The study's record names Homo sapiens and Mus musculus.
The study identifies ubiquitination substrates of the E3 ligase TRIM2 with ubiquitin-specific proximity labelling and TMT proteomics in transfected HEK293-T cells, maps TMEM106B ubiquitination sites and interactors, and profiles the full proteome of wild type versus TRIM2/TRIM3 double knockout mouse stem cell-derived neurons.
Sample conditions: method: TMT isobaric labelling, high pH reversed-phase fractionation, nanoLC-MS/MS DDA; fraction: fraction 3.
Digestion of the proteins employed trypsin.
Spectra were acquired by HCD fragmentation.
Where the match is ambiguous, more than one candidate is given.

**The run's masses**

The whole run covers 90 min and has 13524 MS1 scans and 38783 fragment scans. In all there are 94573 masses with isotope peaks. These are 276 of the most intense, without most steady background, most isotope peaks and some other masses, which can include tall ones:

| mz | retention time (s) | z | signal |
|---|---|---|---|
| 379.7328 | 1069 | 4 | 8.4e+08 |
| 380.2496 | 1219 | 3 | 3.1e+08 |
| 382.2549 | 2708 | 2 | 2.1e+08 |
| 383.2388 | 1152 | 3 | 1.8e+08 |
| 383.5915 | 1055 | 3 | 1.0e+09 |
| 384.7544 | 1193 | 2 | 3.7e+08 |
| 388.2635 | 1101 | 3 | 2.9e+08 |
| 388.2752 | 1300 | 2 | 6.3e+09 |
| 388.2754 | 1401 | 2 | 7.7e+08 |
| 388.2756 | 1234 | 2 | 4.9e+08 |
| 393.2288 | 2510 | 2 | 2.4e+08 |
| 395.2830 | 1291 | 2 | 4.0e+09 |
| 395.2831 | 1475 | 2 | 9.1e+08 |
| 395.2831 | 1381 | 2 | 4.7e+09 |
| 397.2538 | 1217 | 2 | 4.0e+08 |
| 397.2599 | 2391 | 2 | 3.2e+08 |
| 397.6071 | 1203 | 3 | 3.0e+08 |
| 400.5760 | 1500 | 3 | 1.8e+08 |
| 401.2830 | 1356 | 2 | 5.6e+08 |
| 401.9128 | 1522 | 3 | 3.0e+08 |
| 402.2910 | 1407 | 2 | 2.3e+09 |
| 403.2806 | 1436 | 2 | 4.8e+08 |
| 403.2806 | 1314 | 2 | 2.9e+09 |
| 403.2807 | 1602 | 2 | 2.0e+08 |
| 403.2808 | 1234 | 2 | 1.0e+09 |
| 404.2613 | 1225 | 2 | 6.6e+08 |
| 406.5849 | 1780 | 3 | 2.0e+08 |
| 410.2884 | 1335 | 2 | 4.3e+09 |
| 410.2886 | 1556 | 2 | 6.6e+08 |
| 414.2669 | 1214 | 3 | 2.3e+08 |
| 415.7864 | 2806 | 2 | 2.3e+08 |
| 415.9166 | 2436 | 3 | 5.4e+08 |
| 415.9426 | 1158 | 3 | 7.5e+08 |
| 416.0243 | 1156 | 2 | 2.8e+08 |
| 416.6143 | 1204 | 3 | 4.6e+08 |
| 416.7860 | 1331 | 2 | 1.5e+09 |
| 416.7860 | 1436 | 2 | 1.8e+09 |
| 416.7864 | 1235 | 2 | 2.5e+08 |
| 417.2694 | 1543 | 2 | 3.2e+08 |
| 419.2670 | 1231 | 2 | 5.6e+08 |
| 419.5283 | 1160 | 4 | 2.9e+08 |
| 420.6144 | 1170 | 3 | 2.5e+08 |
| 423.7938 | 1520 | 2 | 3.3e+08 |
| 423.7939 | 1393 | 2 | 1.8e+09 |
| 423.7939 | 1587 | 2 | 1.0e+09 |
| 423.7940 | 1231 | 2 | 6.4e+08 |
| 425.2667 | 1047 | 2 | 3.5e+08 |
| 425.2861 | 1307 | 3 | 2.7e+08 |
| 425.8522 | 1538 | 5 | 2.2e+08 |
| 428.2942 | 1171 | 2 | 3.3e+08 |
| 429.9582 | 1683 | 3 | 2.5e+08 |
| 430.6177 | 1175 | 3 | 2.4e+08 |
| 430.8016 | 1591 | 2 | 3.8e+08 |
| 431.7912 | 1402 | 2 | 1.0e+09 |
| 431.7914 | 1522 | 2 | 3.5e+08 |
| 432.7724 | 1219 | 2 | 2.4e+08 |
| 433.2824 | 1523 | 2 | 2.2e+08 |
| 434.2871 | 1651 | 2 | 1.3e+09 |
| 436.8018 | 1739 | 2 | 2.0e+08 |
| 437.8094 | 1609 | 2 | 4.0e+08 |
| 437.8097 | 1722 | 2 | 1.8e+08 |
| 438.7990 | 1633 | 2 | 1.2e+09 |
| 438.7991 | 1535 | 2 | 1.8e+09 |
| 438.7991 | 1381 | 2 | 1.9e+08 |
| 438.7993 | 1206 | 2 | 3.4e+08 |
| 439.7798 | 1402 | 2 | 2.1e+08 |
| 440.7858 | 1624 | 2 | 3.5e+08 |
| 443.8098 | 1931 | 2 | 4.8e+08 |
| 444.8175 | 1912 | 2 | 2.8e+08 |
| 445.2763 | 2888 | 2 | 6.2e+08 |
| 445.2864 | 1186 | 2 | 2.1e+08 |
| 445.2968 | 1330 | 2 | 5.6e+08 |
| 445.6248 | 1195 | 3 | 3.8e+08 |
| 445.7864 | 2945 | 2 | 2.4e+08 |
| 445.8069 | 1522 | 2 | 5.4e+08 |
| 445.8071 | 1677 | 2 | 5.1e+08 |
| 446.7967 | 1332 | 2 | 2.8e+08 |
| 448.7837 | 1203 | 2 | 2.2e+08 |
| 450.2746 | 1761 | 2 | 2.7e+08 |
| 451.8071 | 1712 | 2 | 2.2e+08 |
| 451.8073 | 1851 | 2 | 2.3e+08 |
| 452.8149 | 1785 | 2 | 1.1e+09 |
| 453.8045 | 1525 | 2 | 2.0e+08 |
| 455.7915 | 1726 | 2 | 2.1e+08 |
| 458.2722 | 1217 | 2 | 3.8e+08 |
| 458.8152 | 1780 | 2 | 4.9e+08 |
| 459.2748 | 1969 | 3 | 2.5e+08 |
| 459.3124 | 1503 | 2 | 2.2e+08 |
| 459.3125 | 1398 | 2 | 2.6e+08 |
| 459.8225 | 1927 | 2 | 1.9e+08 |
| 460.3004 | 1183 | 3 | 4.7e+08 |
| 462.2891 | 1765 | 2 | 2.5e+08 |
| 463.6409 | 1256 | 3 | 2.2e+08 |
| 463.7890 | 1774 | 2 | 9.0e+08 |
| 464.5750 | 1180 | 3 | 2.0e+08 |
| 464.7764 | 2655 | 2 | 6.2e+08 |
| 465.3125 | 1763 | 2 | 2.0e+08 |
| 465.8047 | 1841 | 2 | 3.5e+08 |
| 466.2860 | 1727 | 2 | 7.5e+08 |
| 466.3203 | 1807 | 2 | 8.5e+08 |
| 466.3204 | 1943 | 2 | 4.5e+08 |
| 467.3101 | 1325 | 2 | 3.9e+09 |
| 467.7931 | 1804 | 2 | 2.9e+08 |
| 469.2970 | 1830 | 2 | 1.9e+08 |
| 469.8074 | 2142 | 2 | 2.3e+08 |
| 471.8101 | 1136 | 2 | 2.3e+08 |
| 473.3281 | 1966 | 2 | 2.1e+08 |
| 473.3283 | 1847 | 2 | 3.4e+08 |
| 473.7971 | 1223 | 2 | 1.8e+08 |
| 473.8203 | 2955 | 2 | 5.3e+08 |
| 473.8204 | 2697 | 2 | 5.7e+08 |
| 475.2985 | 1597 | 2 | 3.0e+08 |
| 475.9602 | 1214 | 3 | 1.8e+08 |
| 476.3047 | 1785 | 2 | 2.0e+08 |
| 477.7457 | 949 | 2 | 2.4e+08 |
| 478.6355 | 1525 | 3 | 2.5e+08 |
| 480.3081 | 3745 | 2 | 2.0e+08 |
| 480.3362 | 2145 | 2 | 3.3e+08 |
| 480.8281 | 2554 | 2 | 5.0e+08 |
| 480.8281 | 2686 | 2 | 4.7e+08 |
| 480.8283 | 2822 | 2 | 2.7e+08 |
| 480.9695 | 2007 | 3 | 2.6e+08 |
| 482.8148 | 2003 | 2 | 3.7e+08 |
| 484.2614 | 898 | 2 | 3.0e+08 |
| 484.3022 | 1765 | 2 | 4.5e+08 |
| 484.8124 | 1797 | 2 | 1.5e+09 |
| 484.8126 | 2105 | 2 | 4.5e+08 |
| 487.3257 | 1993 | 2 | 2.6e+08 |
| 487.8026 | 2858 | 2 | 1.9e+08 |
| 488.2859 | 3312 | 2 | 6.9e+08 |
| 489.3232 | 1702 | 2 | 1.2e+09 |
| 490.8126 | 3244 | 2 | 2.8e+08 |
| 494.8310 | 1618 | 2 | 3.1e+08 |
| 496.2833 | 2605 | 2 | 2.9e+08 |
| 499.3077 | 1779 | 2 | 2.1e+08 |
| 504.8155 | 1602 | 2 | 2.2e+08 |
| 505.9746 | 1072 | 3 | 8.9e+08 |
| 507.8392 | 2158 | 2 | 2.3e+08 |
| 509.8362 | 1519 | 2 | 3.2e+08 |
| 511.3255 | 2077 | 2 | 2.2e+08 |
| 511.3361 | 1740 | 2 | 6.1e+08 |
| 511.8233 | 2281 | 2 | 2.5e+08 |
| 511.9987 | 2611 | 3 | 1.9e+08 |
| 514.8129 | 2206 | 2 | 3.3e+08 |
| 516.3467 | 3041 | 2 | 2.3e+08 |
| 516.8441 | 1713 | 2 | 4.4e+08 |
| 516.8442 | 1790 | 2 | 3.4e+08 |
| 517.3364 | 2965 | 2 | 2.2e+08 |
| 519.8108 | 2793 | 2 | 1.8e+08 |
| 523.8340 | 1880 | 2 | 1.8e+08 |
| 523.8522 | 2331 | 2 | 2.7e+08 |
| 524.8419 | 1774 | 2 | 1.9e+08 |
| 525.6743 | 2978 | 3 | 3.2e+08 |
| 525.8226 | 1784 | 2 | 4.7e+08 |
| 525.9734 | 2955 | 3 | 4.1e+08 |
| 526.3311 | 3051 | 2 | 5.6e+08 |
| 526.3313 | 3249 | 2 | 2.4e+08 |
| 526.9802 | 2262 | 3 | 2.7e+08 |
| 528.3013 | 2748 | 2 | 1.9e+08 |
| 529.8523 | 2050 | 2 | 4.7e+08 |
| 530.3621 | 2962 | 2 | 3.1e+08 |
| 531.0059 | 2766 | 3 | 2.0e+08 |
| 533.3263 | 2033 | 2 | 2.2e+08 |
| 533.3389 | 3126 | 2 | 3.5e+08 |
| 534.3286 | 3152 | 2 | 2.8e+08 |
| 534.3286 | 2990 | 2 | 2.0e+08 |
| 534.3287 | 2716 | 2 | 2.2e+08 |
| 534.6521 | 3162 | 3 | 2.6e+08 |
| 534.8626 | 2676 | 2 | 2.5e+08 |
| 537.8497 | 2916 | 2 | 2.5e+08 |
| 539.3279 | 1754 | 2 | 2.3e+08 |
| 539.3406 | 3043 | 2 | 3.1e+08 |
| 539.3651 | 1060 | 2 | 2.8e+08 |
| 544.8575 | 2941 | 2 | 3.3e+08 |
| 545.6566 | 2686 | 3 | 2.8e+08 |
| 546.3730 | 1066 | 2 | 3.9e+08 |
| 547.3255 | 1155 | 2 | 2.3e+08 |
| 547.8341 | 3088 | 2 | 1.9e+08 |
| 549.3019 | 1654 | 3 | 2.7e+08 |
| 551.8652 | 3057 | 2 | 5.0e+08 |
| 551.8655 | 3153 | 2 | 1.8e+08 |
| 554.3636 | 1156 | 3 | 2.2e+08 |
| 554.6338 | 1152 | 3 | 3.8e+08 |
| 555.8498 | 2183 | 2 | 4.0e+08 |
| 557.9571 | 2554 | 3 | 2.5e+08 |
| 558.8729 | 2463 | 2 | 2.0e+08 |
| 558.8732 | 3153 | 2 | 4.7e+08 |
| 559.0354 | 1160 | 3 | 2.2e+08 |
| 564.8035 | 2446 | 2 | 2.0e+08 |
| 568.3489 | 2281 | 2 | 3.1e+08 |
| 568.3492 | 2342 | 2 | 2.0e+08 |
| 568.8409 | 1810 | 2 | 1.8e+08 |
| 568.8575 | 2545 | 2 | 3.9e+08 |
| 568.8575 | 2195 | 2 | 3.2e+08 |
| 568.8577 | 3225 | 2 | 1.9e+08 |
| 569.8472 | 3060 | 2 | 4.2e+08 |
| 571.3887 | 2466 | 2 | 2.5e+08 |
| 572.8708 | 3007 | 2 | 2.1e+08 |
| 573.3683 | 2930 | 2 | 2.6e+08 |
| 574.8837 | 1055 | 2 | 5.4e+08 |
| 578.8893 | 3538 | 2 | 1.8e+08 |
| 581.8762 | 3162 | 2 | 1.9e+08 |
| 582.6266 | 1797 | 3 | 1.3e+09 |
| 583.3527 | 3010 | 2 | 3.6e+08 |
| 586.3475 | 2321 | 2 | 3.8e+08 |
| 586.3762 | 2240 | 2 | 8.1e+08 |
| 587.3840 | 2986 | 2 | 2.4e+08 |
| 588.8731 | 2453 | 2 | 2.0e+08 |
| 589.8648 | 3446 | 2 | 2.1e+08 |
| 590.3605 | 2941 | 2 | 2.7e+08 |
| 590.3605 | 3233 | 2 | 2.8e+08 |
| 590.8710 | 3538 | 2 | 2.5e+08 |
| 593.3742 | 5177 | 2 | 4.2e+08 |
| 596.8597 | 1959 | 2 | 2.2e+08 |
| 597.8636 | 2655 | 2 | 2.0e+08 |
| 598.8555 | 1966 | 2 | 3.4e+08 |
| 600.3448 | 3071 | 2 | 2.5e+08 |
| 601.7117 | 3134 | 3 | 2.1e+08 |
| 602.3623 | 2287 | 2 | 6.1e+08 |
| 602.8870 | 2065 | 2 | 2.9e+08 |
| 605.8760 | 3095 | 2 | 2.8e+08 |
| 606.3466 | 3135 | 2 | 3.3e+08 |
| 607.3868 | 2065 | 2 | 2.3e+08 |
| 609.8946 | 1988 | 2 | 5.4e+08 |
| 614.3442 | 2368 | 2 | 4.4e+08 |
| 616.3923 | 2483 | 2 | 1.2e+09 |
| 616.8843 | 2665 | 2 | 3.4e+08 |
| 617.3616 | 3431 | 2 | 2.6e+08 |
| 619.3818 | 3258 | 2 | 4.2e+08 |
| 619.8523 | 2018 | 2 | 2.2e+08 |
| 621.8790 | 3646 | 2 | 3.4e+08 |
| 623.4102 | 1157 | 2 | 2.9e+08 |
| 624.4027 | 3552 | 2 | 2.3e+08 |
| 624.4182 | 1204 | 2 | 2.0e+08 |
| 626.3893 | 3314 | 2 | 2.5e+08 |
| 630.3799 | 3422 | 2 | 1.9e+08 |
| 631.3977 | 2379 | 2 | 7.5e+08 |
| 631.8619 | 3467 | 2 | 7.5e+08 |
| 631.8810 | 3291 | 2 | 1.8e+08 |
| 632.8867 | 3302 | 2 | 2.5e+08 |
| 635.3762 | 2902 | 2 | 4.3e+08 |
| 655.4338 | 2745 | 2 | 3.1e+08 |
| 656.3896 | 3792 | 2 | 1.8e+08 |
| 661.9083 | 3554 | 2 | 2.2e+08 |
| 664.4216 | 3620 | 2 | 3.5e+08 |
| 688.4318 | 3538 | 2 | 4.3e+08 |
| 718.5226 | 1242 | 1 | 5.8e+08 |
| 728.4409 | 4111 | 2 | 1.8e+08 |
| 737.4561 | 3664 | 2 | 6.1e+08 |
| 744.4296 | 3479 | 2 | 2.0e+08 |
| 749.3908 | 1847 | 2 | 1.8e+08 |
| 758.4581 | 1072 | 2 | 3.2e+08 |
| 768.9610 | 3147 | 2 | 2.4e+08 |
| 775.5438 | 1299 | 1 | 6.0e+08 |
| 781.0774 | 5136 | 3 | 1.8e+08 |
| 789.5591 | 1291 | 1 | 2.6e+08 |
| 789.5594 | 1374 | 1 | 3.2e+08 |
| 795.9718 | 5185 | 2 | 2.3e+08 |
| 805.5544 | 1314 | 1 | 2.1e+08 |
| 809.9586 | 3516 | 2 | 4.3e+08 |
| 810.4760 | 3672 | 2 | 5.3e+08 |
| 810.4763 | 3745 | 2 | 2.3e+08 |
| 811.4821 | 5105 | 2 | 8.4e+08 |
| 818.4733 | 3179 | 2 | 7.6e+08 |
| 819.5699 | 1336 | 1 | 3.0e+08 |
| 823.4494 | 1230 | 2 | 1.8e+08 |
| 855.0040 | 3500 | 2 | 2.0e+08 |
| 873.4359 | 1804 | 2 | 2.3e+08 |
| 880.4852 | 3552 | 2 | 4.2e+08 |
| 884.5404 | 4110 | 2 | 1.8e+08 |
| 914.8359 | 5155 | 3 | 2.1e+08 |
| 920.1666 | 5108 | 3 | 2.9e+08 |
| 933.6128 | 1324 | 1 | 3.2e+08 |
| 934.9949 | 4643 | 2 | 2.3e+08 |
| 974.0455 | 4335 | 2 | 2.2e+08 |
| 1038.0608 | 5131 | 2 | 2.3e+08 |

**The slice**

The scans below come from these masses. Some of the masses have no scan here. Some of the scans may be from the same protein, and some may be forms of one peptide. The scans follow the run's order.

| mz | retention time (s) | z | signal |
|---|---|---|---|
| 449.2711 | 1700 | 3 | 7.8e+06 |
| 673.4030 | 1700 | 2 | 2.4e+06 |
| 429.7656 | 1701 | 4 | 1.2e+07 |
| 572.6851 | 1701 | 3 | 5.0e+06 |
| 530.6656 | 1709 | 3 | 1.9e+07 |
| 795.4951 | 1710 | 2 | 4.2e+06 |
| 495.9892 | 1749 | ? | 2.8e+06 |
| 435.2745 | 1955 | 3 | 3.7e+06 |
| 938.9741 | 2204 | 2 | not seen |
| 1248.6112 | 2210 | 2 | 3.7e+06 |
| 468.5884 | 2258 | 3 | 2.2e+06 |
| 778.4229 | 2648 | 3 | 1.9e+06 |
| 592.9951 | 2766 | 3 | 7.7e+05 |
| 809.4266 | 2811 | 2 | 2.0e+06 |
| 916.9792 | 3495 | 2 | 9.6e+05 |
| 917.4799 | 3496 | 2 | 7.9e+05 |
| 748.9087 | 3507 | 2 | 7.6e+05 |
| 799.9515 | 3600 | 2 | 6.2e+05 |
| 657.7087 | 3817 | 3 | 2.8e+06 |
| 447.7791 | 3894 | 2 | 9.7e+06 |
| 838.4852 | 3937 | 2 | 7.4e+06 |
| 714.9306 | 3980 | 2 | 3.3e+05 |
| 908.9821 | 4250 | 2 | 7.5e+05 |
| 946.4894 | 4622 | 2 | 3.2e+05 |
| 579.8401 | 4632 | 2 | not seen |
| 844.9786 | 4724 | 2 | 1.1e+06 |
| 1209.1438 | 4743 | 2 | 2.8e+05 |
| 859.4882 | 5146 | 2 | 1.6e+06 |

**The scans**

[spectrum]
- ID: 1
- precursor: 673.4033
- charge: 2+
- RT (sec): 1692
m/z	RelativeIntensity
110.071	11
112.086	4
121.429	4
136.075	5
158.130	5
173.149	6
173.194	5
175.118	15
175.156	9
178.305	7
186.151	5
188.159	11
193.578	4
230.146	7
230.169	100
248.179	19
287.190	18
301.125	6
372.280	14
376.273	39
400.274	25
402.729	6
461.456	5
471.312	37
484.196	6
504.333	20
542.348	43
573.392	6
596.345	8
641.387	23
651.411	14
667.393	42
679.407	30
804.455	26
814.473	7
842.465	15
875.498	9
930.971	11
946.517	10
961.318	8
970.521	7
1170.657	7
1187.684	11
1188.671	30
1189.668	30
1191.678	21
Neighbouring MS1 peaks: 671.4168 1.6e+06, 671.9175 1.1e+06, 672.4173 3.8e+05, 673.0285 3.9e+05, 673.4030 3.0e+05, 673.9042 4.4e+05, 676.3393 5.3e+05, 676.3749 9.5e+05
First choice: [+229.1629]-GLAAHYQK[+229.1629]
Chance of being right: 99%
Source protein: Zinc finger protein 462 (Znf462, B1AWL2)
Identified fragments: 230.169 [tag ion]; 542.348 [b4]; 667.393 [y3]; 376.273 [y1]; 471.312 [b3]; 679.407 [b5]; 804.455 [y4]; 400.274 [b2]; 504.333 [y2]; 287.190 [b1]; 842.465 [b6]; 372.280 [a2]; 651.411 [a5]; 110.071 [imm H]; 946.517 [y6]; 875.498 [y5]; 970.521 [b7]; 814.473 [a6]; 402.729 [y4²⁺]; 136.075 [imm Y]

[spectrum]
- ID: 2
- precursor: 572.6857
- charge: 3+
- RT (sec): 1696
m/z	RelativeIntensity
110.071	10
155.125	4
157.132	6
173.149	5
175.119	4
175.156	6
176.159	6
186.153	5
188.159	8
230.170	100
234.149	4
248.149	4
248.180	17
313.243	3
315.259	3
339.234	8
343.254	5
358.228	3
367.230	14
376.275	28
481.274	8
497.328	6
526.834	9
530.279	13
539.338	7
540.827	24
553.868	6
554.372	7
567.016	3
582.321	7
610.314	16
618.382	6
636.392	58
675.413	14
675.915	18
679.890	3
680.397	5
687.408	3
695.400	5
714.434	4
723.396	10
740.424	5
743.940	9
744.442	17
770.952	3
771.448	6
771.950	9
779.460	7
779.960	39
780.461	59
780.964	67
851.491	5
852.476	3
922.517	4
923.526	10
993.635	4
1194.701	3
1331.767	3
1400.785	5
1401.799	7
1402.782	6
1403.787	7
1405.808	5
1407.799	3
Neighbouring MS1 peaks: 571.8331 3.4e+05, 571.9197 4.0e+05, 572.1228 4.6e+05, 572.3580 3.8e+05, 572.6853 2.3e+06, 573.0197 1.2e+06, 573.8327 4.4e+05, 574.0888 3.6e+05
First choice: [+229.1629]-HNELK[+229.1629]PYK[+229.1629]
Chance of being right: 99%
Source protein: Zinc finger protein 462 (Znf462, B1AWL2)
Identified fragments: 230.170 [tag ion]; 636.392 [y3]; 376.275 [y1]; 540.827 [b5²⁺]; 675.915 [y7²⁺ 13C]; 610.314 [b3]; 367.230 [b1]; 675.413 [y7²⁺]; 723.396 [b4]; 110.071 [imm H]; 481.274 [b2]; 339.234 [a1]; 554.372 [y5²⁺ 13C]; 582.321 [a3]; 539.338 [y2]; 618.382 [y6²⁺]; 497.328 [y4²⁺]; 553.868 [y5²⁺]; 695.400 [a4]; 714.434 [internal-NELK[+229.1629]]; 567.016 [precursor-NH3³⁺]

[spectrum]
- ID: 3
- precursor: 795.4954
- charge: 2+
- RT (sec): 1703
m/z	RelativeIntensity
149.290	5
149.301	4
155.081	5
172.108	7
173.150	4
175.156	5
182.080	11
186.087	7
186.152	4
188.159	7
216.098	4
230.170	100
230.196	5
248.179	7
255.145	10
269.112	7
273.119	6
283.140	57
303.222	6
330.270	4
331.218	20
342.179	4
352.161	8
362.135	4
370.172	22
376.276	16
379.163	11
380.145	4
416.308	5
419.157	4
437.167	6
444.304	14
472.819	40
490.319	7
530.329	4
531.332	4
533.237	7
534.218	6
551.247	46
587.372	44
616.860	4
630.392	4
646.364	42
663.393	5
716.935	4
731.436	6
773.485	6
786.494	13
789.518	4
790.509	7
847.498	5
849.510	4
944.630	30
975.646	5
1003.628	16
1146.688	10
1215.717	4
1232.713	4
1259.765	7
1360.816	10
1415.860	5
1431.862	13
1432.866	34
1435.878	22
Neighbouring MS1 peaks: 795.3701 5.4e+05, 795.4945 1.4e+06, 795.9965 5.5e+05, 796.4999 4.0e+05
First choice: [+229.1629]-TISDK[+229.1629]PNK[+229.1629]
Chance of being right: 99%
Source protein: Zinc finger protein 462 (Znf462, B1AWL2)
Identified fragments: 230.170 [tag ion]; 587.372 [y3]; 646.364 [b4]; 472.819 [y4²⁺]; 944.630 [y4]; 331.218 [b1]; 376.276 [y1]; 1003.628 [b5]; 444.304 [b2]; 786.494 [precursor-H2O²⁺]; 1146.688 [y6]; 1259.765 [y7]; 490.319 [y2]; 303.222 [a1]; 416.308 [a2]; 531.332 [b3]; 530.329 [y5²⁺]; 630.392 [y7²⁺]

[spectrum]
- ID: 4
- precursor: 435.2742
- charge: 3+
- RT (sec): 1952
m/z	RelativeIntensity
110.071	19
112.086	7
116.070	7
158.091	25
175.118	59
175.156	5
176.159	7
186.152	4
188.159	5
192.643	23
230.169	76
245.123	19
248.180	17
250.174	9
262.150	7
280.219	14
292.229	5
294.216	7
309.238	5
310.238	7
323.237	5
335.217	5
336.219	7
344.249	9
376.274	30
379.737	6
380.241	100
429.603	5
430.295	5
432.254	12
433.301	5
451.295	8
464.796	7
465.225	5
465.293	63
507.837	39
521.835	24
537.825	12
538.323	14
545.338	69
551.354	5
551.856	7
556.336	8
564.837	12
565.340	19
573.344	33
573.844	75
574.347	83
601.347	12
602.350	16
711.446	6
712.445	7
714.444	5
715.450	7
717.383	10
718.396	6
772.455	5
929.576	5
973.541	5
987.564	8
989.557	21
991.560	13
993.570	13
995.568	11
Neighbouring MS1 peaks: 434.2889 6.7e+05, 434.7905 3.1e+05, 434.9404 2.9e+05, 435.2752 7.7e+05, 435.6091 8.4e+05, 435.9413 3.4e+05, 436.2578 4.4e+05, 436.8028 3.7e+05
First choice: [+229.1629]-K[+229.1629]GDLGLSR
Chance of being right: 90%
Source protein: Histone-lysine N-methyltransferase, H3 lysine-36 specific (Nsd1, O88491)
Identified fragments: 380.241 [b3²⁺]; 230.169 [tag ion]; 545.338 [y5]; 465.293 [b5²⁺]; 175.118 [y1]; 158.091 [y1-NH3]; 521.835 [b6²⁺]; 245.123 [y2-NH3]; 432.254 [y4]; 717.383 [y7]; 112.086 [imm R-NH3]; 294.216 [b1²⁺]; 262.150 [y2]; 929.576 [b5]

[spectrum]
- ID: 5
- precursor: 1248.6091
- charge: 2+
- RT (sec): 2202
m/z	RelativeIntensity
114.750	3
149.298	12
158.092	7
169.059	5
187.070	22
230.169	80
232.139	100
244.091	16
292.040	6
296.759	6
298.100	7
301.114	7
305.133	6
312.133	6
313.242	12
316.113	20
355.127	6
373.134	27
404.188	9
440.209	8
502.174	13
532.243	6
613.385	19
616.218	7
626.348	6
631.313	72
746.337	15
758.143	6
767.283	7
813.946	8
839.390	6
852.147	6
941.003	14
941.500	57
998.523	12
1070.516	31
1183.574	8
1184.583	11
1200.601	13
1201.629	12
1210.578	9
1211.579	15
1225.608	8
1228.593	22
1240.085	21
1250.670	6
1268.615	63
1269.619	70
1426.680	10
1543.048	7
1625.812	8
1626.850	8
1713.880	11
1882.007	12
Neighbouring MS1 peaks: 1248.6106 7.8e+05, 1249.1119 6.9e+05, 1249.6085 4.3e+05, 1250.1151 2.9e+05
First choice: [+42.0106]-SGEGENPASK[+229.1629]PTPVQDVQGDGR
Chance of being right: 99%
Source protein: Platelet-activating factor acetylhydrolase IB subunit alpha1 (Pafah1b3, Q61205)
Identified fragments: 232.139 [y2]; 230.169 [tag ion]; 631.313 [y6]; 1269.619 [y12 13C]; 1268.615 [y12]; 1070.516 [y10]; 373.134 [b4]; 187.070 [b2]; 1228.593 [b10]; 1240.085 [precursor-NH3²⁺]; 316.113 [b3]; 613.385 [internal-PASK[+229.1629]]; 244.091 [internal-EN]; 746.337 [y7]; 1211.579 [b10-NH3]; 941.003 [y16²⁺]; 1200.601 [a10]; 502.174 [b5]; 1426.680 [b12]; 404.188 [y4]; 1210.578 [b10-H2O]; 440.209 [internal-PVQD]; 301.114 [internal-GEN]; 767.283 [b8-NH3]; 616.218 [b6]; 298.100 [b3-H2O]; 158.092 [y1-NH3]; 355.127 [b4-H2O]; 532.243 [y5]; 169.059 [b2-H2O]

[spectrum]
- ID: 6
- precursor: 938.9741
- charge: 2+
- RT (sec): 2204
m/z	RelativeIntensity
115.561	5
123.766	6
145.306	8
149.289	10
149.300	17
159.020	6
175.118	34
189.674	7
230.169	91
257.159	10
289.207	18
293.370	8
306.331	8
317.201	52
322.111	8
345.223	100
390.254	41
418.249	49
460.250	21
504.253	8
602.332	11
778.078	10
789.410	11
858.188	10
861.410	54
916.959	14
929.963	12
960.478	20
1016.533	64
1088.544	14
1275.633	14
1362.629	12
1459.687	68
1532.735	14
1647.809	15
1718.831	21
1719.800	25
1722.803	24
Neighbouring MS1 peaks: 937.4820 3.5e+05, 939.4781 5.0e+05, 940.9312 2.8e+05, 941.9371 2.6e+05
First choice: [+229.1629]-STPSSGDVQVTEDAVR
Chance of being right: 99%
Source protein: General transcription factor IIF subunit 1 (Gtf2f1, Q3THK3)
Identified fragments: 345.223 [y3]; 230.169 [tag ion]; 1459.687 [y14]; 1016.533 [y9]; 861.410 [b7]; 317.201 [b1]; 418.249 [b2]; 390.254 [a2]; 175.118 [y1]; 460.250 [y4]; 960.478 [b8]; 289.207 [a1]; 1532.735 [b13]; 1088.544 [b9]; 929.963 [precursor-H2O²⁺]; 789.410 [y7]; 602.332 [b4]; 257.159 [y2-NH3]

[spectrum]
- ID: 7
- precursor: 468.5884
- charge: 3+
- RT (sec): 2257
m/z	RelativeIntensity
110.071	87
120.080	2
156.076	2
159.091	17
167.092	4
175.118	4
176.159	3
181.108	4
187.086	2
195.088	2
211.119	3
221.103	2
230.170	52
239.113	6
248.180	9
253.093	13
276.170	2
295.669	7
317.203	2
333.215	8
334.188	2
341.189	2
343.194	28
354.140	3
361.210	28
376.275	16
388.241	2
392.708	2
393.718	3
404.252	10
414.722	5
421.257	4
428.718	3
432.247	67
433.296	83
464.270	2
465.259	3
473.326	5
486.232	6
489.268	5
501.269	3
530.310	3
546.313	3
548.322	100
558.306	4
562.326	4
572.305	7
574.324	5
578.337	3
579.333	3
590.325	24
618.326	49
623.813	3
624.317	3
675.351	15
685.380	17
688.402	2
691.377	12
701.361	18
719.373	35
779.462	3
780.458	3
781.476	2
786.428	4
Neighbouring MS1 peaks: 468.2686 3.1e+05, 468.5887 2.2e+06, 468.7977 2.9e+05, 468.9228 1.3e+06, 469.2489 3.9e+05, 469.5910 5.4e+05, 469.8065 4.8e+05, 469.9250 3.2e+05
First choice: [+229.1629]-MAWTHDGK[+229.1629]
Chance of being right: 99%
Source protein: Prolyl endopeptidase (Prep, Q9QUR6)
Identified fragments: 548.322 [y3]; 110.071 [imm H]; 433.296 [y2]; 432.247 [b2]; 230.170 [tag ion]; 618.326 [b3]; 719.373 [b4]; 361.210 [b1]; 343.194 [y4²⁺]; 590.325 [a3]; 701.361 [b4-H2O]; 685.380 [y4]; 159.091 [imm W]; 376.275 [y1]; 253.093 [internal-HD]; 691.377 [a4]; 404.252 [a2]; 333.215 [a1]; 486.232 [b6²⁺]; 239.113 [internal-TH]; 786.428 [y5]; 530.310 [y3-H2O]; 354.140 [internal-THD]; 211.119 [internal-TH-CO]; 393.718 [y5²⁺]; 428.718 [b5²⁺]; 334.188 [y4-H2O²⁺]; 221.103 [internal-TH-H2O]

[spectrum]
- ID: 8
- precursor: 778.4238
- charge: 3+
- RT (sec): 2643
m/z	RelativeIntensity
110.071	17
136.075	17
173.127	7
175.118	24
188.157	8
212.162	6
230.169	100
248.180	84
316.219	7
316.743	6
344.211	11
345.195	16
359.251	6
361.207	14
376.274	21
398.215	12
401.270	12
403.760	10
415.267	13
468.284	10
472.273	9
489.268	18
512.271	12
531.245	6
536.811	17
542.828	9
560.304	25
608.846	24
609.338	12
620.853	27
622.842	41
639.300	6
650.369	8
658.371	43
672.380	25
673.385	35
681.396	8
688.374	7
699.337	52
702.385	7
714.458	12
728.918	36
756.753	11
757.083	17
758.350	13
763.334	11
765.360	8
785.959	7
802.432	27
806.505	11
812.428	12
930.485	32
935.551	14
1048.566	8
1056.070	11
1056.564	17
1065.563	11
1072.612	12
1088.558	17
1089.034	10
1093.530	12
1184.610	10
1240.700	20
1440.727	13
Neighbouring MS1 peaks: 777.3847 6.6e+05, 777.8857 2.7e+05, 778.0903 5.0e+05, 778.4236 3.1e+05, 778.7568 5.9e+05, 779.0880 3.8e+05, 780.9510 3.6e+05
First choice: [+229.1629]-NQK[+229.1629]PASC[+57.0215]VLLPASGM[+15.9949]ER isolated at M+1
Chance of being right: 95%
Source protein: Zinc finger protein 462 (Znf462, B1AWL2)
Identified fragments: 230.169 [tag ion]; 699.337 [y7-CH4SO]; 622.842 [b7²⁺]; 728.918 [b9²⁺]; 672.380 [b8²⁺]; 175.118 [y1]; 757.083 [precursor-CH4SO³⁺ 13C]; 415.267 [b3²⁺]; 812.428 [y8-CH4SO]; 763.334 [y7]; 344.211 [b1]; 756.753 [precursor-CH4SO³⁺]; 1184.610 [y11-CH4SO]; 472.273 [b2]; 542.828 [b6²⁺]; 316.219 [a1]

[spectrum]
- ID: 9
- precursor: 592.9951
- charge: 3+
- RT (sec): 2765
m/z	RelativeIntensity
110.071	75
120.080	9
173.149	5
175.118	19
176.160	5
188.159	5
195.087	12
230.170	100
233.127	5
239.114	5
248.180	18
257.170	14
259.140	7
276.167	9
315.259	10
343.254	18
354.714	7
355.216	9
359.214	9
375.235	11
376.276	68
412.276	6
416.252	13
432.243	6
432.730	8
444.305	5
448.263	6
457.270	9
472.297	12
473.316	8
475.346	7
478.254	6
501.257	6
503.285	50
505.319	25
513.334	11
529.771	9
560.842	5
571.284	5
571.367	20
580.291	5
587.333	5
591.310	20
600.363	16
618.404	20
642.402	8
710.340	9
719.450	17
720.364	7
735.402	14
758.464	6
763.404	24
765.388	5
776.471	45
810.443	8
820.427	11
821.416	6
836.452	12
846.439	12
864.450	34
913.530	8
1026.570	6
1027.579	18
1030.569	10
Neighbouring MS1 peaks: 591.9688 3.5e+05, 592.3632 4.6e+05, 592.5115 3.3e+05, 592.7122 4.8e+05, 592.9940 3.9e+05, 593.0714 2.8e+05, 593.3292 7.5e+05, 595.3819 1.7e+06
First choice: [+229.1629]-LC[+57.0215]PYTHGTLEK[+229.1629]
Chance of being right: 99%
Source protein: Zinc finger protein 462 (Znf462, B1AWL2)
Identified fragments: 230.170 [tag ion]; 110.071 [imm H]; 376.276 [y1]; 503.285 [b2]; 776.471 [y5]; 864.450 [b5]; 505.319 [y2]; 763.404 [b4]; 618.404 [y3]; 343.254 [b1]; 719.450 [y4]; 735.402 [a4]; 195.087 [internal-HG]; 846.439 [b5-H2O]; 836.452 [a5]; 315.259 [a1]; 529.771 [b7²⁺]; 457.270 [y6²⁺]; 913.530 [y6]; 758.464 [y5-H2O]; 501.257 [b6²⁺]; 448.263 [y6-H2O²⁺]; 580.291 [b8²⁺]; 571.284 [b8-H2O²⁺]; 239.114 [internal-TH]

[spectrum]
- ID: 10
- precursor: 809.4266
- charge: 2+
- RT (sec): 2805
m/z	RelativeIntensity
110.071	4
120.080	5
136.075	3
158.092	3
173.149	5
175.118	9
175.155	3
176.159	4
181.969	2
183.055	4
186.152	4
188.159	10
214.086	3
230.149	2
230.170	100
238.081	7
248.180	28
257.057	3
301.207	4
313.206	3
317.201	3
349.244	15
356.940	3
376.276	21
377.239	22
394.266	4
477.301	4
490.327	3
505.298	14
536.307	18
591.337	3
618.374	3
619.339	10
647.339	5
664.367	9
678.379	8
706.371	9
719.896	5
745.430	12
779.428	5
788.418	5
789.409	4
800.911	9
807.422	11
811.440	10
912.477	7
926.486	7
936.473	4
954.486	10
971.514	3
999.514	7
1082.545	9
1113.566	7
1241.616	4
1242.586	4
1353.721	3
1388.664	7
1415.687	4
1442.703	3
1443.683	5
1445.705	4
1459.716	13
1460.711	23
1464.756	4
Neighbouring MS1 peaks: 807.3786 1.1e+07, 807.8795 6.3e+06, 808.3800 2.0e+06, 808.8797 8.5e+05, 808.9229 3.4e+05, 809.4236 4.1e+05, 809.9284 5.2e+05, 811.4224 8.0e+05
First choice: [+229.1629]-FQNSTFQC[+57.0215]K[+229.1629]
Chance of being right: 99%
Source protein: Zinc finger protein 462 (Znf462, B1AWL2)
Identified fragments: 230.170 [tag ion]; 377.239 [b1]; 376.276 [y1]; 536.307 [y2]; 349.244 [a1]; 505.298 [b2]; 807.422 [b5]; 811.440 [y4]; 954.486 [b6]; 619.339 [b3]; 1082.545 [b7]; 706.371 [b4]; 664.367 [y3]; 800.911 [precursor-NH3²⁺]; 678.379 [a4]; 1113.566 [y7]; 999.514 [y6]; 912.477 [y5]; 779.428 [a5]; 120.080 [imm F]; 647.339 [y3-NH3]; 1241.616 [y8]; 1242.586 [b8]; 477.301 [a2]; 789.409 [b5-H2O]; 936.473 [b6-H2O]; 591.337 [a3]

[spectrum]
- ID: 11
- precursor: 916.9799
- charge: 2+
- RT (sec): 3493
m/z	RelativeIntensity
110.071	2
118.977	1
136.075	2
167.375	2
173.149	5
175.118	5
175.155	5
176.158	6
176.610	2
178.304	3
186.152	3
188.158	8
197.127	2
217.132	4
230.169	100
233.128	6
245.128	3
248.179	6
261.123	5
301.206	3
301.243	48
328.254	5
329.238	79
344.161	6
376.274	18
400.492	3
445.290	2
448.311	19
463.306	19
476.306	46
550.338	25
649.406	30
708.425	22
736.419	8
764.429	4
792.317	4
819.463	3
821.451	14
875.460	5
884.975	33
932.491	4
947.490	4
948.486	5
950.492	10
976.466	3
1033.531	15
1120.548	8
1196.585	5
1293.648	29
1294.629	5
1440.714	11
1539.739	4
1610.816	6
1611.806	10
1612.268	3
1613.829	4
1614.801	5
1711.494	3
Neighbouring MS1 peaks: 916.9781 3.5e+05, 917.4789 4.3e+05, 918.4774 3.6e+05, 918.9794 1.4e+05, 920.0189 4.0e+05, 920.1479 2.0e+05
First choice: [+229.1629]-VFPYM[+15.9949]EGDVSSK[+229.1629]
Chance of being right: 99%
Source protein: Histone-lysine N-methyltransferase, H3 lysine-36 specific (Nsd1, O88491)
Identified fragments: 230.169 [tag ion]; 329.238 [b1]; 301.243 [a1]; 476.306 [b2]; 884.975 [precursor-CH4SO²⁺]; 649.406 [y4]; 1293.648 [y10-CH4SO]; 550.338 [y3]; 708.425 [a4]; 448.311 [a2]; 463.306 [y2]; 376.274 [y1]; 1033.531 [y8-CH4SO]; 821.451 [y6]; 1440.714 [y11-CH4SO]; 950.492 [y7]; 1120.548 [b8-CH4SO]; 736.419 [b4]; 233.128 [internal-PY-CO]; 261.123 [internal-PY]; 764.429 [y5]; 932.491 [y7-H2O]; 217.132 [internal-FP-CO]; 245.128 [internal-FP]; 136.075 [imm Y]

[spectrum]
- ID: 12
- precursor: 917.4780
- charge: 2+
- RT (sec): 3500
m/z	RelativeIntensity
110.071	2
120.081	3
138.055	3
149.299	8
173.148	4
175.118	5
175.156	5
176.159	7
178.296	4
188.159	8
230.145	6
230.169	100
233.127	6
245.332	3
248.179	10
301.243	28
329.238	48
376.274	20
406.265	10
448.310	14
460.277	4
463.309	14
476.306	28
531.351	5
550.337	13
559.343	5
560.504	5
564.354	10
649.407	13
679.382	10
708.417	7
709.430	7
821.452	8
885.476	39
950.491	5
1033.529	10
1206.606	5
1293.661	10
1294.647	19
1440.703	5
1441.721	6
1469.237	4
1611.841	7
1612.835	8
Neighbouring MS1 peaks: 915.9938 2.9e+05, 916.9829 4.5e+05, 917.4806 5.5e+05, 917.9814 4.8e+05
First choice: [+229.1629]-VFPYM[+15.9949]EGDVSSK[+229.1629] isolated at M+1
Chance of being right: 98%
Source protein: Histone-lysine N-methyltransferase, H3 lysine-36 specific (Nsd1, O88491)
Identified fragments: 230.169 [tag ion]; 329.238 [b1]; 476.306 [b2]; 301.243 [a1]; 376.274 [y1]; 448.310 [a2]; 463.309 [y2]; 550.337 [y3]; 649.407 [y4]; 1033.529 [y8-CH4SO]; 821.452 [y6]; 950.491 [y7]; 120.081 [imm F]

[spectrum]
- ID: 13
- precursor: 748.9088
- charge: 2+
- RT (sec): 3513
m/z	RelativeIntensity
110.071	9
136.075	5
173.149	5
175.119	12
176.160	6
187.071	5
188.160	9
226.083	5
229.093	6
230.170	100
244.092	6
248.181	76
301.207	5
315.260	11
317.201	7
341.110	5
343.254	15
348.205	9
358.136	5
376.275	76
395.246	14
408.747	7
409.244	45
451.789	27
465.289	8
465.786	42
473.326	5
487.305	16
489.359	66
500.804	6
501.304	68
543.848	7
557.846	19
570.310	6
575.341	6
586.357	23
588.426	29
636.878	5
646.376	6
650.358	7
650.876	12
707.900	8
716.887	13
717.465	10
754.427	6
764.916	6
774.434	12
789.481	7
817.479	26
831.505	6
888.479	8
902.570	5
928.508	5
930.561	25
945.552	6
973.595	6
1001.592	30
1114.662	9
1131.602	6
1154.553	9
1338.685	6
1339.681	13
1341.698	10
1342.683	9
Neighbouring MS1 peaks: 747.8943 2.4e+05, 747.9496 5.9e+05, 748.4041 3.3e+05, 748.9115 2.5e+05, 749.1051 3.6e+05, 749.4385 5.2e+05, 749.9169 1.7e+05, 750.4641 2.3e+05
First choice: [+229.1629]-LMTAQNLASYR
Chance of being right: 90%
Source protein: Histone-lysine N-methyltransferase, H3 lysine-36 specific (Nsd1, O88491)
Identified fragments: 230.170 [tag ion]; 343.254 [b1]; 774.434 [b5]; 175.119 [y1]; 315.260 [a1]; 1154.553 [y10]; 888.479 [b6]; 575.341 [b3]; 646.376 [b4]; 136.075 [imm Y]

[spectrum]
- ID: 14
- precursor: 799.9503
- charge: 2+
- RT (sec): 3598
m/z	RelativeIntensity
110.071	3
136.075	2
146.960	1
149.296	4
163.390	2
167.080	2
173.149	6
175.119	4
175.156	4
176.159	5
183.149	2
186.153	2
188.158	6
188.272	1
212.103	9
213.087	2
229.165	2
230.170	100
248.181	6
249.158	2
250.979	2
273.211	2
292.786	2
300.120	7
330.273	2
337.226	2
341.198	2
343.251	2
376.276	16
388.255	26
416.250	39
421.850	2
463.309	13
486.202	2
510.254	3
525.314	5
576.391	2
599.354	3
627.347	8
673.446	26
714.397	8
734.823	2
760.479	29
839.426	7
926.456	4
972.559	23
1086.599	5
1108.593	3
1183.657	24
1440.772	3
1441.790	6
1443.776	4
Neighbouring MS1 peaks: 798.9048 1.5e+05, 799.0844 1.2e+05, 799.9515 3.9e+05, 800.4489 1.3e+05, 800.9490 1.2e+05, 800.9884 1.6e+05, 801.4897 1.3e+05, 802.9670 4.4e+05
First choice: [+229.1629]-WPNPDSPISK[+229.1629]
Chance of being right: 99%
Source protein: Receptor-type tyrosine-protein phosphatase zeta (Ptprz1, B9EKR1)
Identified fragments: 230.170 [tag ion]; 416.250 [b1]; 760.479 [y5]; 673.446 [y4]; 388.255 [a1]; 1183.657 [y9]; 972.559 [y7]; 376.276 [y1]; 463.309 [y2]; 212.103 [internal-PN]; 627.347 [b3]; 300.120 [internal-PDS]; 839.426 [b5]; 1086.599 [y8]; 926.456 [b6]; 599.354 [a3]; 510.254 [internal-PDSPI]; 213.087 [internal-PD]; 576.391 [y3]

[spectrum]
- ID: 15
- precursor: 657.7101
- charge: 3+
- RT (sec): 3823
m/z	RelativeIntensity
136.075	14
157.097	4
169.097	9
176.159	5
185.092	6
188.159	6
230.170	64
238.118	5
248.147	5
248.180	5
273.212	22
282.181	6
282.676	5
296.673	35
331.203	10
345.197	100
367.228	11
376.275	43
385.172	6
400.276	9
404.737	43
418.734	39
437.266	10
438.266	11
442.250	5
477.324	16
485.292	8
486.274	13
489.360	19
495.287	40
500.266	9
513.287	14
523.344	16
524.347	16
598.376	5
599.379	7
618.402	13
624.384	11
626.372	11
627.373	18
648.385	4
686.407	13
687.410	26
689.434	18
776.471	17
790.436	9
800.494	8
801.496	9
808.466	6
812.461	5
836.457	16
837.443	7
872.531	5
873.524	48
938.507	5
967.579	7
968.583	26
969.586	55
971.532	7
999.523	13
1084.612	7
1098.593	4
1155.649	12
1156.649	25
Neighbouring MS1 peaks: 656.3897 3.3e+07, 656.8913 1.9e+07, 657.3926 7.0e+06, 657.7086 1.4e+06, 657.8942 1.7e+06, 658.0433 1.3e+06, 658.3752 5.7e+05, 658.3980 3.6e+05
First choice: [+229.1629]-HAGPPFYVPSAELK[+229.1629]
Chance of being right: 99%
Source protein: Thiopurine S-methyltransferase (Tpmt, O55060)
Identified fragments: 345.197 [b5²⁺]; 230.170 [tag ion]; 873.524 [y6]; 376.275 [y1]; 495.287 [b3]; 418.734 [b6²⁺]; 296.673 [b4²⁺]; 489.360 [y2]; 689.434 [y4]; 776.471 [y5]; 836.457 [b6]; 136.075 [imm Y]; 999.523 [b7]; 618.402 [y3]; 367.228 [b1]; 438.266 [b2]; 437.266 [y6²⁺]; 500.266 [b7²⁺]; 971.532 [a7]; 185.092 [internal-PS]; 385.172 [internal-PSAE]; 808.466 [a6]; 248.147 [b3²⁺]; 1098.593 [b8]; 157.097 [internal-PS-CO]

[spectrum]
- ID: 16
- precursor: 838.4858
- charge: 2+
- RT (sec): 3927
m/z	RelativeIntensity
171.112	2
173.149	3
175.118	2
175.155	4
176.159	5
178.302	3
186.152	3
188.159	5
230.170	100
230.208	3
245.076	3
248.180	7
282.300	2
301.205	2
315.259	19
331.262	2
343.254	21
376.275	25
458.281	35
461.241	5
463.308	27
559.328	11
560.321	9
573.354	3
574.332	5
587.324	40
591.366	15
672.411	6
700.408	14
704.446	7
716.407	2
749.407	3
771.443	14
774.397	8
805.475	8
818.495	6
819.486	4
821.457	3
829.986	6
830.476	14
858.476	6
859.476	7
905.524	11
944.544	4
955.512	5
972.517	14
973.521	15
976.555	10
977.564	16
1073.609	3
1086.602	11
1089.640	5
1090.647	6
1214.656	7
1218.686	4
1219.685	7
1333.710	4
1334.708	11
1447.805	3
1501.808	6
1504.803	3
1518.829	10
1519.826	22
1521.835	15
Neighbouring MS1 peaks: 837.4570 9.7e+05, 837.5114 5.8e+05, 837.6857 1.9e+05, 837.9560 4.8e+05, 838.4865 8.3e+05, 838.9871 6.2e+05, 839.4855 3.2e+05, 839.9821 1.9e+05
First choice: [+229.1629]-IDEIASNLQSK[+229.1629]
Chance of being right: 99%
Source protein: Zinc finger protein 462 (Znf462, B1AWL2)
Identified fragments: 230.170 [tag ion]; 587.324 [b3]; 458.281 [b2]; 463.308 [y2]; 376.275 [y1]; 343.254 [b1]; 315.259 [a1]; 591.366 [y3]; 973.521 [b7 13C]; 700.408 [b4]; 830.476 [a6]; 771.443 [b5]; 972.517 [b7]; 905.524 [y6]; 559.328 [a3]; 976.555 [y7]; 704.446 [y4]; 859.476 [b6 13C]; 858.476 [b6]; 672.411 [a4]; 1090.647 [y8 13C]; 818.495 [y5]; 1089.640 [y8]; 1218.686 [y9]; 1333.710 [y10]; 573.354 [y3-H2O]; 245.076 [internal-DE]

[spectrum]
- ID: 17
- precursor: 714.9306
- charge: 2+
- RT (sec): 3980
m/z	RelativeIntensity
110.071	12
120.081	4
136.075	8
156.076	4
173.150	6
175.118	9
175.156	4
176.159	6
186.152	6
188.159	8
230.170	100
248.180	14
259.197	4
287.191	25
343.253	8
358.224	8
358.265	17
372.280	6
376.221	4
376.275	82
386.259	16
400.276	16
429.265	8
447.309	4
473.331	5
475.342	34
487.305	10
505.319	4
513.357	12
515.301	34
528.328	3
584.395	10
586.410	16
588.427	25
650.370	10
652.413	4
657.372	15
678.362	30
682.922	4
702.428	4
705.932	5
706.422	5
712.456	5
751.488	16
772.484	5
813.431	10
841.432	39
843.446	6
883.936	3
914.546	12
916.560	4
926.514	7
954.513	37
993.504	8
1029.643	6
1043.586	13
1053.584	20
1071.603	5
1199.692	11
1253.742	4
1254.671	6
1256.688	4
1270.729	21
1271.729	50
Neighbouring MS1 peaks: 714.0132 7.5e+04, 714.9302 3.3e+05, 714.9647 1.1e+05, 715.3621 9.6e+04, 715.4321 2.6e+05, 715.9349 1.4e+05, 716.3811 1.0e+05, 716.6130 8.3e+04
First choice: [+229.1629]-GVEYYLVK[+229.1629]
Chance of being right: 99%
Source protein: Histone-lysine N-methyltransferase SUV39H2 (Suv39h2, Q9EQQ0)
Identified fragments: 230.170 [tag ion]; 376.275 [y1]; 841.432 [b5]; 954.513 [b6]; 515.301 [b3]; 475.342 [y2]; 678.362 [b4]; 588.427 [y3]; 287.191 [b1]; 1053.584 [b7]; 358.265 [a2]; 386.259 [b2]; 751.488 [y4]; 1043.586 [y6]; 914.546 [y5]; 650.370 [a4]; 813.431 [a5]; 487.305 [a3]; 136.075 [imm Y]; 926.514 [a6]; 376.221 [internal-YLV]; 259.197 [a1]

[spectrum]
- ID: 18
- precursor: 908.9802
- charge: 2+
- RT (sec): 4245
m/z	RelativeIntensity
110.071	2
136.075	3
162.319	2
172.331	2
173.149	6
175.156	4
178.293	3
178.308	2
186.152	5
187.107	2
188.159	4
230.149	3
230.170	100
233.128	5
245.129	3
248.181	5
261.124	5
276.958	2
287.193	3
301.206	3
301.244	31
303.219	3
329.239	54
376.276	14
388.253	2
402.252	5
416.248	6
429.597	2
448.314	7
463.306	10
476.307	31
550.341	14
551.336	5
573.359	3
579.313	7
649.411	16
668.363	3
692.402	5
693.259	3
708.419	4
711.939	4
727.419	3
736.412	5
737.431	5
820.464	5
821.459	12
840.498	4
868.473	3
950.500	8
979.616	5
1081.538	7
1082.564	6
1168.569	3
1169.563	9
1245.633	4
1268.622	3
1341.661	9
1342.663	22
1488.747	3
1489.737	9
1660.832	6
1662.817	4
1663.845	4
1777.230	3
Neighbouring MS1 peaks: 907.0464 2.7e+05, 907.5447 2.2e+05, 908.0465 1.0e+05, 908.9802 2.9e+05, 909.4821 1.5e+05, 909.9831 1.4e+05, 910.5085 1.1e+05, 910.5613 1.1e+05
Against scan 11, this peptide measures about 16.00 Da lighter. Shared peaks include that scan's b2, b4, y1, y2, y3, y4, y6 and y7.
First choice: [+229.1629]-VFPYMEGDVSSK[+229.1629]
Chance of being right: 99%
Source protein: Histone-lysine N-methyltransferase, H3 lysine-36 specific (Nsd1, O88491)
Identified fragments: 230.170 [tag ion]; 329.239 [b1]; 301.244 [a1]; 476.307 [b2]; 649.411 [y4]; 550.341 [y3]; 376.276 [y1]; 821.459 [y6]; 463.306 [y2]; 1341.661 [y10]; 950.500 [y7]; 1081.538 [y8]; 448.314 [a2]; 736.412 [b4]; 261.124 [internal-PY]; 233.128 [internal-PY-CO]; 1168.569 [b8]; 693.259 [internal-PYMEGD]; 245.129 [internal-FP]; 573.359 [b3]; 1488.747 [y11]; 136.075 [imm Y]; 187.107 [internal-VS]

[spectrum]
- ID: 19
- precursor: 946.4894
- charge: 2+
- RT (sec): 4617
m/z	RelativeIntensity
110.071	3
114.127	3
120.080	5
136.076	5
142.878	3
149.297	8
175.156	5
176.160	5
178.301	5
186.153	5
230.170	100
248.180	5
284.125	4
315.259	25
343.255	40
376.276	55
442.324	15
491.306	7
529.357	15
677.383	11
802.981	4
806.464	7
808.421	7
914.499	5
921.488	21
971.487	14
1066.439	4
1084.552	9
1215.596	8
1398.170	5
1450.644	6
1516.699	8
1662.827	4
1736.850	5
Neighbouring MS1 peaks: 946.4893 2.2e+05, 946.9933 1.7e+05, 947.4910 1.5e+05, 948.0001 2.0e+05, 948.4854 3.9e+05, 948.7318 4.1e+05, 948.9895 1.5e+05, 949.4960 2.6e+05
First choice: [+229.1629]-IVSYNDYMWDK[+229.1629]
Chance of being right: 99%
Source protein: Cilia- and flagella-associated protein 418 (Cfap418, Q3UJP5)
Identified fragments: 230.170 [tag ion]; 376.276 [y1]; 343.255 [b1]; 315.259 [a1]; 921.488 [b6]; 529.357 [b3]; 442.324 [b2]; 971.487 [y5]; 677.383 [y3]; 1084.552 [b7]; 1516.699 [b10]; 1215.596 [b8]; 808.421 [y4]; 806.464 [b5]; 491.306 [y2]; 1450.644 [y9]; 136.076 [imm Y]

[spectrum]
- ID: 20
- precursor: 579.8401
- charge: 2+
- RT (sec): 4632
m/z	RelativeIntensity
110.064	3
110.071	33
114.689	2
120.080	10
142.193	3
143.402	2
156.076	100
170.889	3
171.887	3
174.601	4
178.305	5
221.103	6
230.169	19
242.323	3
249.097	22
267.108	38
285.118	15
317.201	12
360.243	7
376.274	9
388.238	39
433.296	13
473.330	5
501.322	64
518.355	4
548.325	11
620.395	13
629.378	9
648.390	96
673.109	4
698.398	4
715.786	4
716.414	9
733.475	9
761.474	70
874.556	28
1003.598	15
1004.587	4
First choice: [+229.1629]-SALFLLEH
Chance of being right: 99%
Source protein: Rabankyrin-5 (Ankfy1, Q810B6)
Identified fragments: 156.076 [y1]; 648.390 [b4]; 761.474 [b5]; 501.322 [b3]; 388.238 [b2]; 267.108 [y2-H2O]; 110.071 [imm H]; 874.556 [b6]; 230.169 [tag ion]; 1003.598 [b7]; 285.118 [y2]; 620.395 [a4]; 317.201 [b1]; 120.080 [imm F]; 733.475 [a5]; 360.243 [a2]; 473.330 [a3]

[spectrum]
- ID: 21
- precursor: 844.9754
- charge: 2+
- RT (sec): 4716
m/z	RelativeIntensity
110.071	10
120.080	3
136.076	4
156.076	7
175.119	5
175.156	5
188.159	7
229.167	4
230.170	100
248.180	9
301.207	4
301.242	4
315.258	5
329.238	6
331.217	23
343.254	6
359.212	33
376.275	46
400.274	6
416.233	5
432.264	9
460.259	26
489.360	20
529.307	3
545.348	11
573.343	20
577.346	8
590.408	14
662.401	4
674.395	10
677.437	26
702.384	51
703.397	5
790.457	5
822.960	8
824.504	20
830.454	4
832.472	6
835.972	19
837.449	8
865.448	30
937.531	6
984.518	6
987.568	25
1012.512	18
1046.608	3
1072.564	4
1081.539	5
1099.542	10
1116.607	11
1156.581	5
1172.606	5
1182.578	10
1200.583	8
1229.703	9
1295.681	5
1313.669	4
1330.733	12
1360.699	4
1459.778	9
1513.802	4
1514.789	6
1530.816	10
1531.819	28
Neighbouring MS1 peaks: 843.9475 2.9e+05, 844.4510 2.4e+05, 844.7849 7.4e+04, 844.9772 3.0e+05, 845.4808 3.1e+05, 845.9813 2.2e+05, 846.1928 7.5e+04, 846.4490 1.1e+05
First choice: [+229.1629]-ETLEYFSTLK[+229.1629]
Chance of being right: 99%
Source protein: Geranylgeranyl transferase type-2 subunit alpha (Rabggta, Q9JHK4)
Identified fragments: 230.170 [tag ion]; 702.384 [b4]; 376.275 [y1]; 359.212 [b1]; 865.448 [b5]; 460.259 [b2]; 677.437 [y4]; 987.568 [y6]; 331.217 [a1]; 489.360 [y2]; 573.343 [b3]; 824.504 [y5]; 835.972 [precursor-H2O²⁺]; 1012.512 [b6]; 590.408 [y3]; 1330.733 [y9]; 545.348 [a3]; 1116.607 [y7]; 674.395 [a4]; 1099.542 [b7]; 1182.578 [b8-H2O]; 1229.703 [y8]; 432.264 [a2]; 1200.583 [b8]; 837.449 [a5]; 984.518 [a6]; 1081.539 [b7-H2O]; 1172.606 [a8]; 1295.681 [b9-H2O]; 1313.669 [b9]; 136.076 [imm Y]; 120.080 [imm F]

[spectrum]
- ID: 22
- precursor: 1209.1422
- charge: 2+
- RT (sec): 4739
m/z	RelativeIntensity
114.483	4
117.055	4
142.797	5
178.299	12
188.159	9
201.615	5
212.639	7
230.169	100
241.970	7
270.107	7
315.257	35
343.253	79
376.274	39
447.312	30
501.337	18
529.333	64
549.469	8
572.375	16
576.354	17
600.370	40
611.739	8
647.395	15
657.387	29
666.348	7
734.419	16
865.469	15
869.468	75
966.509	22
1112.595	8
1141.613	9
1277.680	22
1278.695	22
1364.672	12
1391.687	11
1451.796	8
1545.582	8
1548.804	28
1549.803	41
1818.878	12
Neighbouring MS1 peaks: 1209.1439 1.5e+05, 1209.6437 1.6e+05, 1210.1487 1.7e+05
First choice: [+229.1629]-LWAGPDPSSPTLTMSAEAK[+229.1629]
Chance of being right: 99%
Source protein: Zinc finger protein 462 (Znf462, B1AWL2)
Identified fragments: 230.169 [tag ion]; 343.253 [b1]; 869.468 [b6]; 529.333 [b2]; 1549.803 [y13 13C]; 600.370 [b3]; 376.274 [y1]; 315.257 [a1]; 447.312 [y2]; 657.387 [b4]; 1548.804 [y13]; 1277.680 [y10]; 966.509 [b7]; 501.337 [a2]; 576.354 [y3]; 572.375 [a3]; 734.419 [y5]; 865.469 [y6]; 647.395 [y4]; 1451.796 [b12]; 270.107 [internal-GPD]

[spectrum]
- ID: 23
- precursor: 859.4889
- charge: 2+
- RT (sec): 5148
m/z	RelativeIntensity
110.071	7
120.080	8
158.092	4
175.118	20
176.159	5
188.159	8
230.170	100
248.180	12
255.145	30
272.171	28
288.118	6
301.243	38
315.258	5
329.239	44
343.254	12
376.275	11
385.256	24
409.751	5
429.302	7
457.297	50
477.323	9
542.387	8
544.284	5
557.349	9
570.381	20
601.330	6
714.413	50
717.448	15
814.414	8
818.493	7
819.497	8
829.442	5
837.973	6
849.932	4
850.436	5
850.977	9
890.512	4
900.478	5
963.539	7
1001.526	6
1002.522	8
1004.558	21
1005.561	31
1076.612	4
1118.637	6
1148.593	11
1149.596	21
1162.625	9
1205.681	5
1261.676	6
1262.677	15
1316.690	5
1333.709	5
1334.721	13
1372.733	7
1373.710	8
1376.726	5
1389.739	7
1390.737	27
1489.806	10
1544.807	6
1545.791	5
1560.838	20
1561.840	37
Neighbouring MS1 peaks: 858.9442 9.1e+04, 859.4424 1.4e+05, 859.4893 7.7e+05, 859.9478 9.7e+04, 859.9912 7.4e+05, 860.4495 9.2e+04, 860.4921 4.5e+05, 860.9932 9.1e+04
First choice: [+229.1629]-VQIFTADLSEIPR
Chance of being right: 99%
Source protein: Histone-lysine N-methyltransferase, H3 lysine-36 specific (Nsd1, O88491)
Identified fragments: 230.170 [tag ion]; 457.297 [b2]; 714.413 [y6]; 329.239 [b1]; 301.243 [a1]; 255.145 [y2-NH3]; 272.171 [y2]; 385.256 [y3]; 1004.558 [b7]; 570.381 [b3]; 175.118 [y1]; 717.448 [b4]; 1148.593 [y10]; 850.977 [precursor-NH3²⁺]; 542.387 [a3]; 120.080 [imm F]; 818.493 [b5]; 1389.739 [y12]; 429.302 [a2]; 1001.526 [y9]; 601.330 [y5]; 1261.676 [y11]; 288.118 [internal-TAD]; 900.478 [y8]; 1316.690 [b10-NH3]; 829.442 [y7]; 1333.709 [b10]; 158.092 [y1-NH3]

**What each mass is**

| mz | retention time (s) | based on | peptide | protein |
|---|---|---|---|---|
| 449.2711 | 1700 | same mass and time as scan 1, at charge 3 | [+229.1629]-GLAAHYQK[+229.1629] | Znf462 |
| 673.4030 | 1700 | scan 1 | [+229.1629]-GLAAHYQK[+229.1629] | Znf462 |
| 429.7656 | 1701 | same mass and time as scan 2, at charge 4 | [+229.1629]-HNELK[+229.1629]PYK[+229.1629] | Znf462 |
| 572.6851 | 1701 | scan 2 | [+229.1629]-HNELK[+229.1629]PYK[+229.1629] | Znf462 |
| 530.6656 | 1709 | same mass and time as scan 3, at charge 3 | [+229.1629]-TISDK[+229.1629]PNK[+229.1629] | Znf462 |
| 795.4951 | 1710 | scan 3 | [+229.1629]-TISDK[+229.1629]PNK[+229.1629] | Znf462 |
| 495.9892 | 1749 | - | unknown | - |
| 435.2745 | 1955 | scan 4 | [+229.1629]-K[+229.1629]GDLGLSR | Nsd1 |
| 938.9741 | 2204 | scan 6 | [+229.1629]-STPSSGDVQVTEDAVR | Gtf2f1 |
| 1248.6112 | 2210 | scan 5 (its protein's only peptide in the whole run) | [+42.0106]-SGEGENPASK[+229.1629]PTPVQDVQGDGR | Pafah1b3 (rests on one peptide) |
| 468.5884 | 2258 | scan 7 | [+229.1629]-MAWTHDGK[+229.1629] | Prep |
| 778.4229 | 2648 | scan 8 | [+229.1629]-NQK[+229.1629]PASC[+57.0215]VLLPASGM[+15.9949]ER isolated at M+1 | Znf462 |
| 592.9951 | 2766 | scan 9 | [+229.1629]-LC[+57.0215]PYTHGTLEK[+229.1629] | Znf462 |
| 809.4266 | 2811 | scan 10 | [+229.1629]-FQNSTFQC[+57.0215]K[+229.1629] | Znf462 |
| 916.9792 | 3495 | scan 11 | [+229.1629]-VFPYM[+15.9949]EGDVSSK[+229.1629] | Nsd1 |
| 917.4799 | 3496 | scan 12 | [+229.1629]-VFPYM[+15.9949]EGDVSSK[+229.1629] isolated at M+1 | Nsd1 |
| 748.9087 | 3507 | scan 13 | [+229.1629]-LMTAQNLASYR | Nsd1 |
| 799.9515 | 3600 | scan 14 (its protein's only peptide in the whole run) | [+229.1629]-WPNPDSPISK[+229.1629] | Ptprz1 (rests on one peptide) |
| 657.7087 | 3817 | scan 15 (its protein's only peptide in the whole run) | [+229.1629]-HAGPPFYVPSAELK[+229.1629] | Tpmt (rests on one peptide) |
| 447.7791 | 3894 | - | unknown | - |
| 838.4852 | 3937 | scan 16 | [+229.1629]-IDEIASNLQSK[+229.1629] | Znf462 |
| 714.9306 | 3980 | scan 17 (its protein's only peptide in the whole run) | [+229.1629]-GVEYYLVK[+229.1629] | Suv39h2 (rests on one peptide) |
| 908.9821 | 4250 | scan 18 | [+229.1629]-VFPYMEGDVSSK[+229.1629] | Nsd1 |
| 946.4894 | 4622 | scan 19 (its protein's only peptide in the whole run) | [+229.1629]-IVSYNDYMWDK[+229.1629] | Cfap418 (rests on one peptide) |
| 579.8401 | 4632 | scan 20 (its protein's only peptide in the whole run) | [+229.1629]-SALFLLEH | Ankfy1 (rests on one peptide) |
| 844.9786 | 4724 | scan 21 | [+229.1629]-ETLEYFSTLK[+229.1629] | Rabggta |
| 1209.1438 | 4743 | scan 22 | [+229.1629]-LWAGPDPSSPTLTMSAEAK[+229.1629] | Znf462 |
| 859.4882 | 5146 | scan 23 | [+229.1629]-VQIFTADLSEIPR | Nsd1 |

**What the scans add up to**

- Scans 1, 2, 3, 8, 9, 10, 16 and 22: 8 peptides of Zinc finger protein 462 (Znf462, B1AWL2). These scans cover residues 689-699, 1230-1246, 1338-1356, 1570-1580, 1700-1707, 1724-1731, 1876-1884 and 2311-2318 of its 2495 residues.
- Scans 4, 11, 12, 13, 18 and 23: 4 peptides of Histone-lysine N-methyltransferase, H3 lysine-36 specific (Nsd1, O88491). These scans cover residues 823-833, 1324-1331, 1710-1721 and 1780-1792 of its 2588 residues.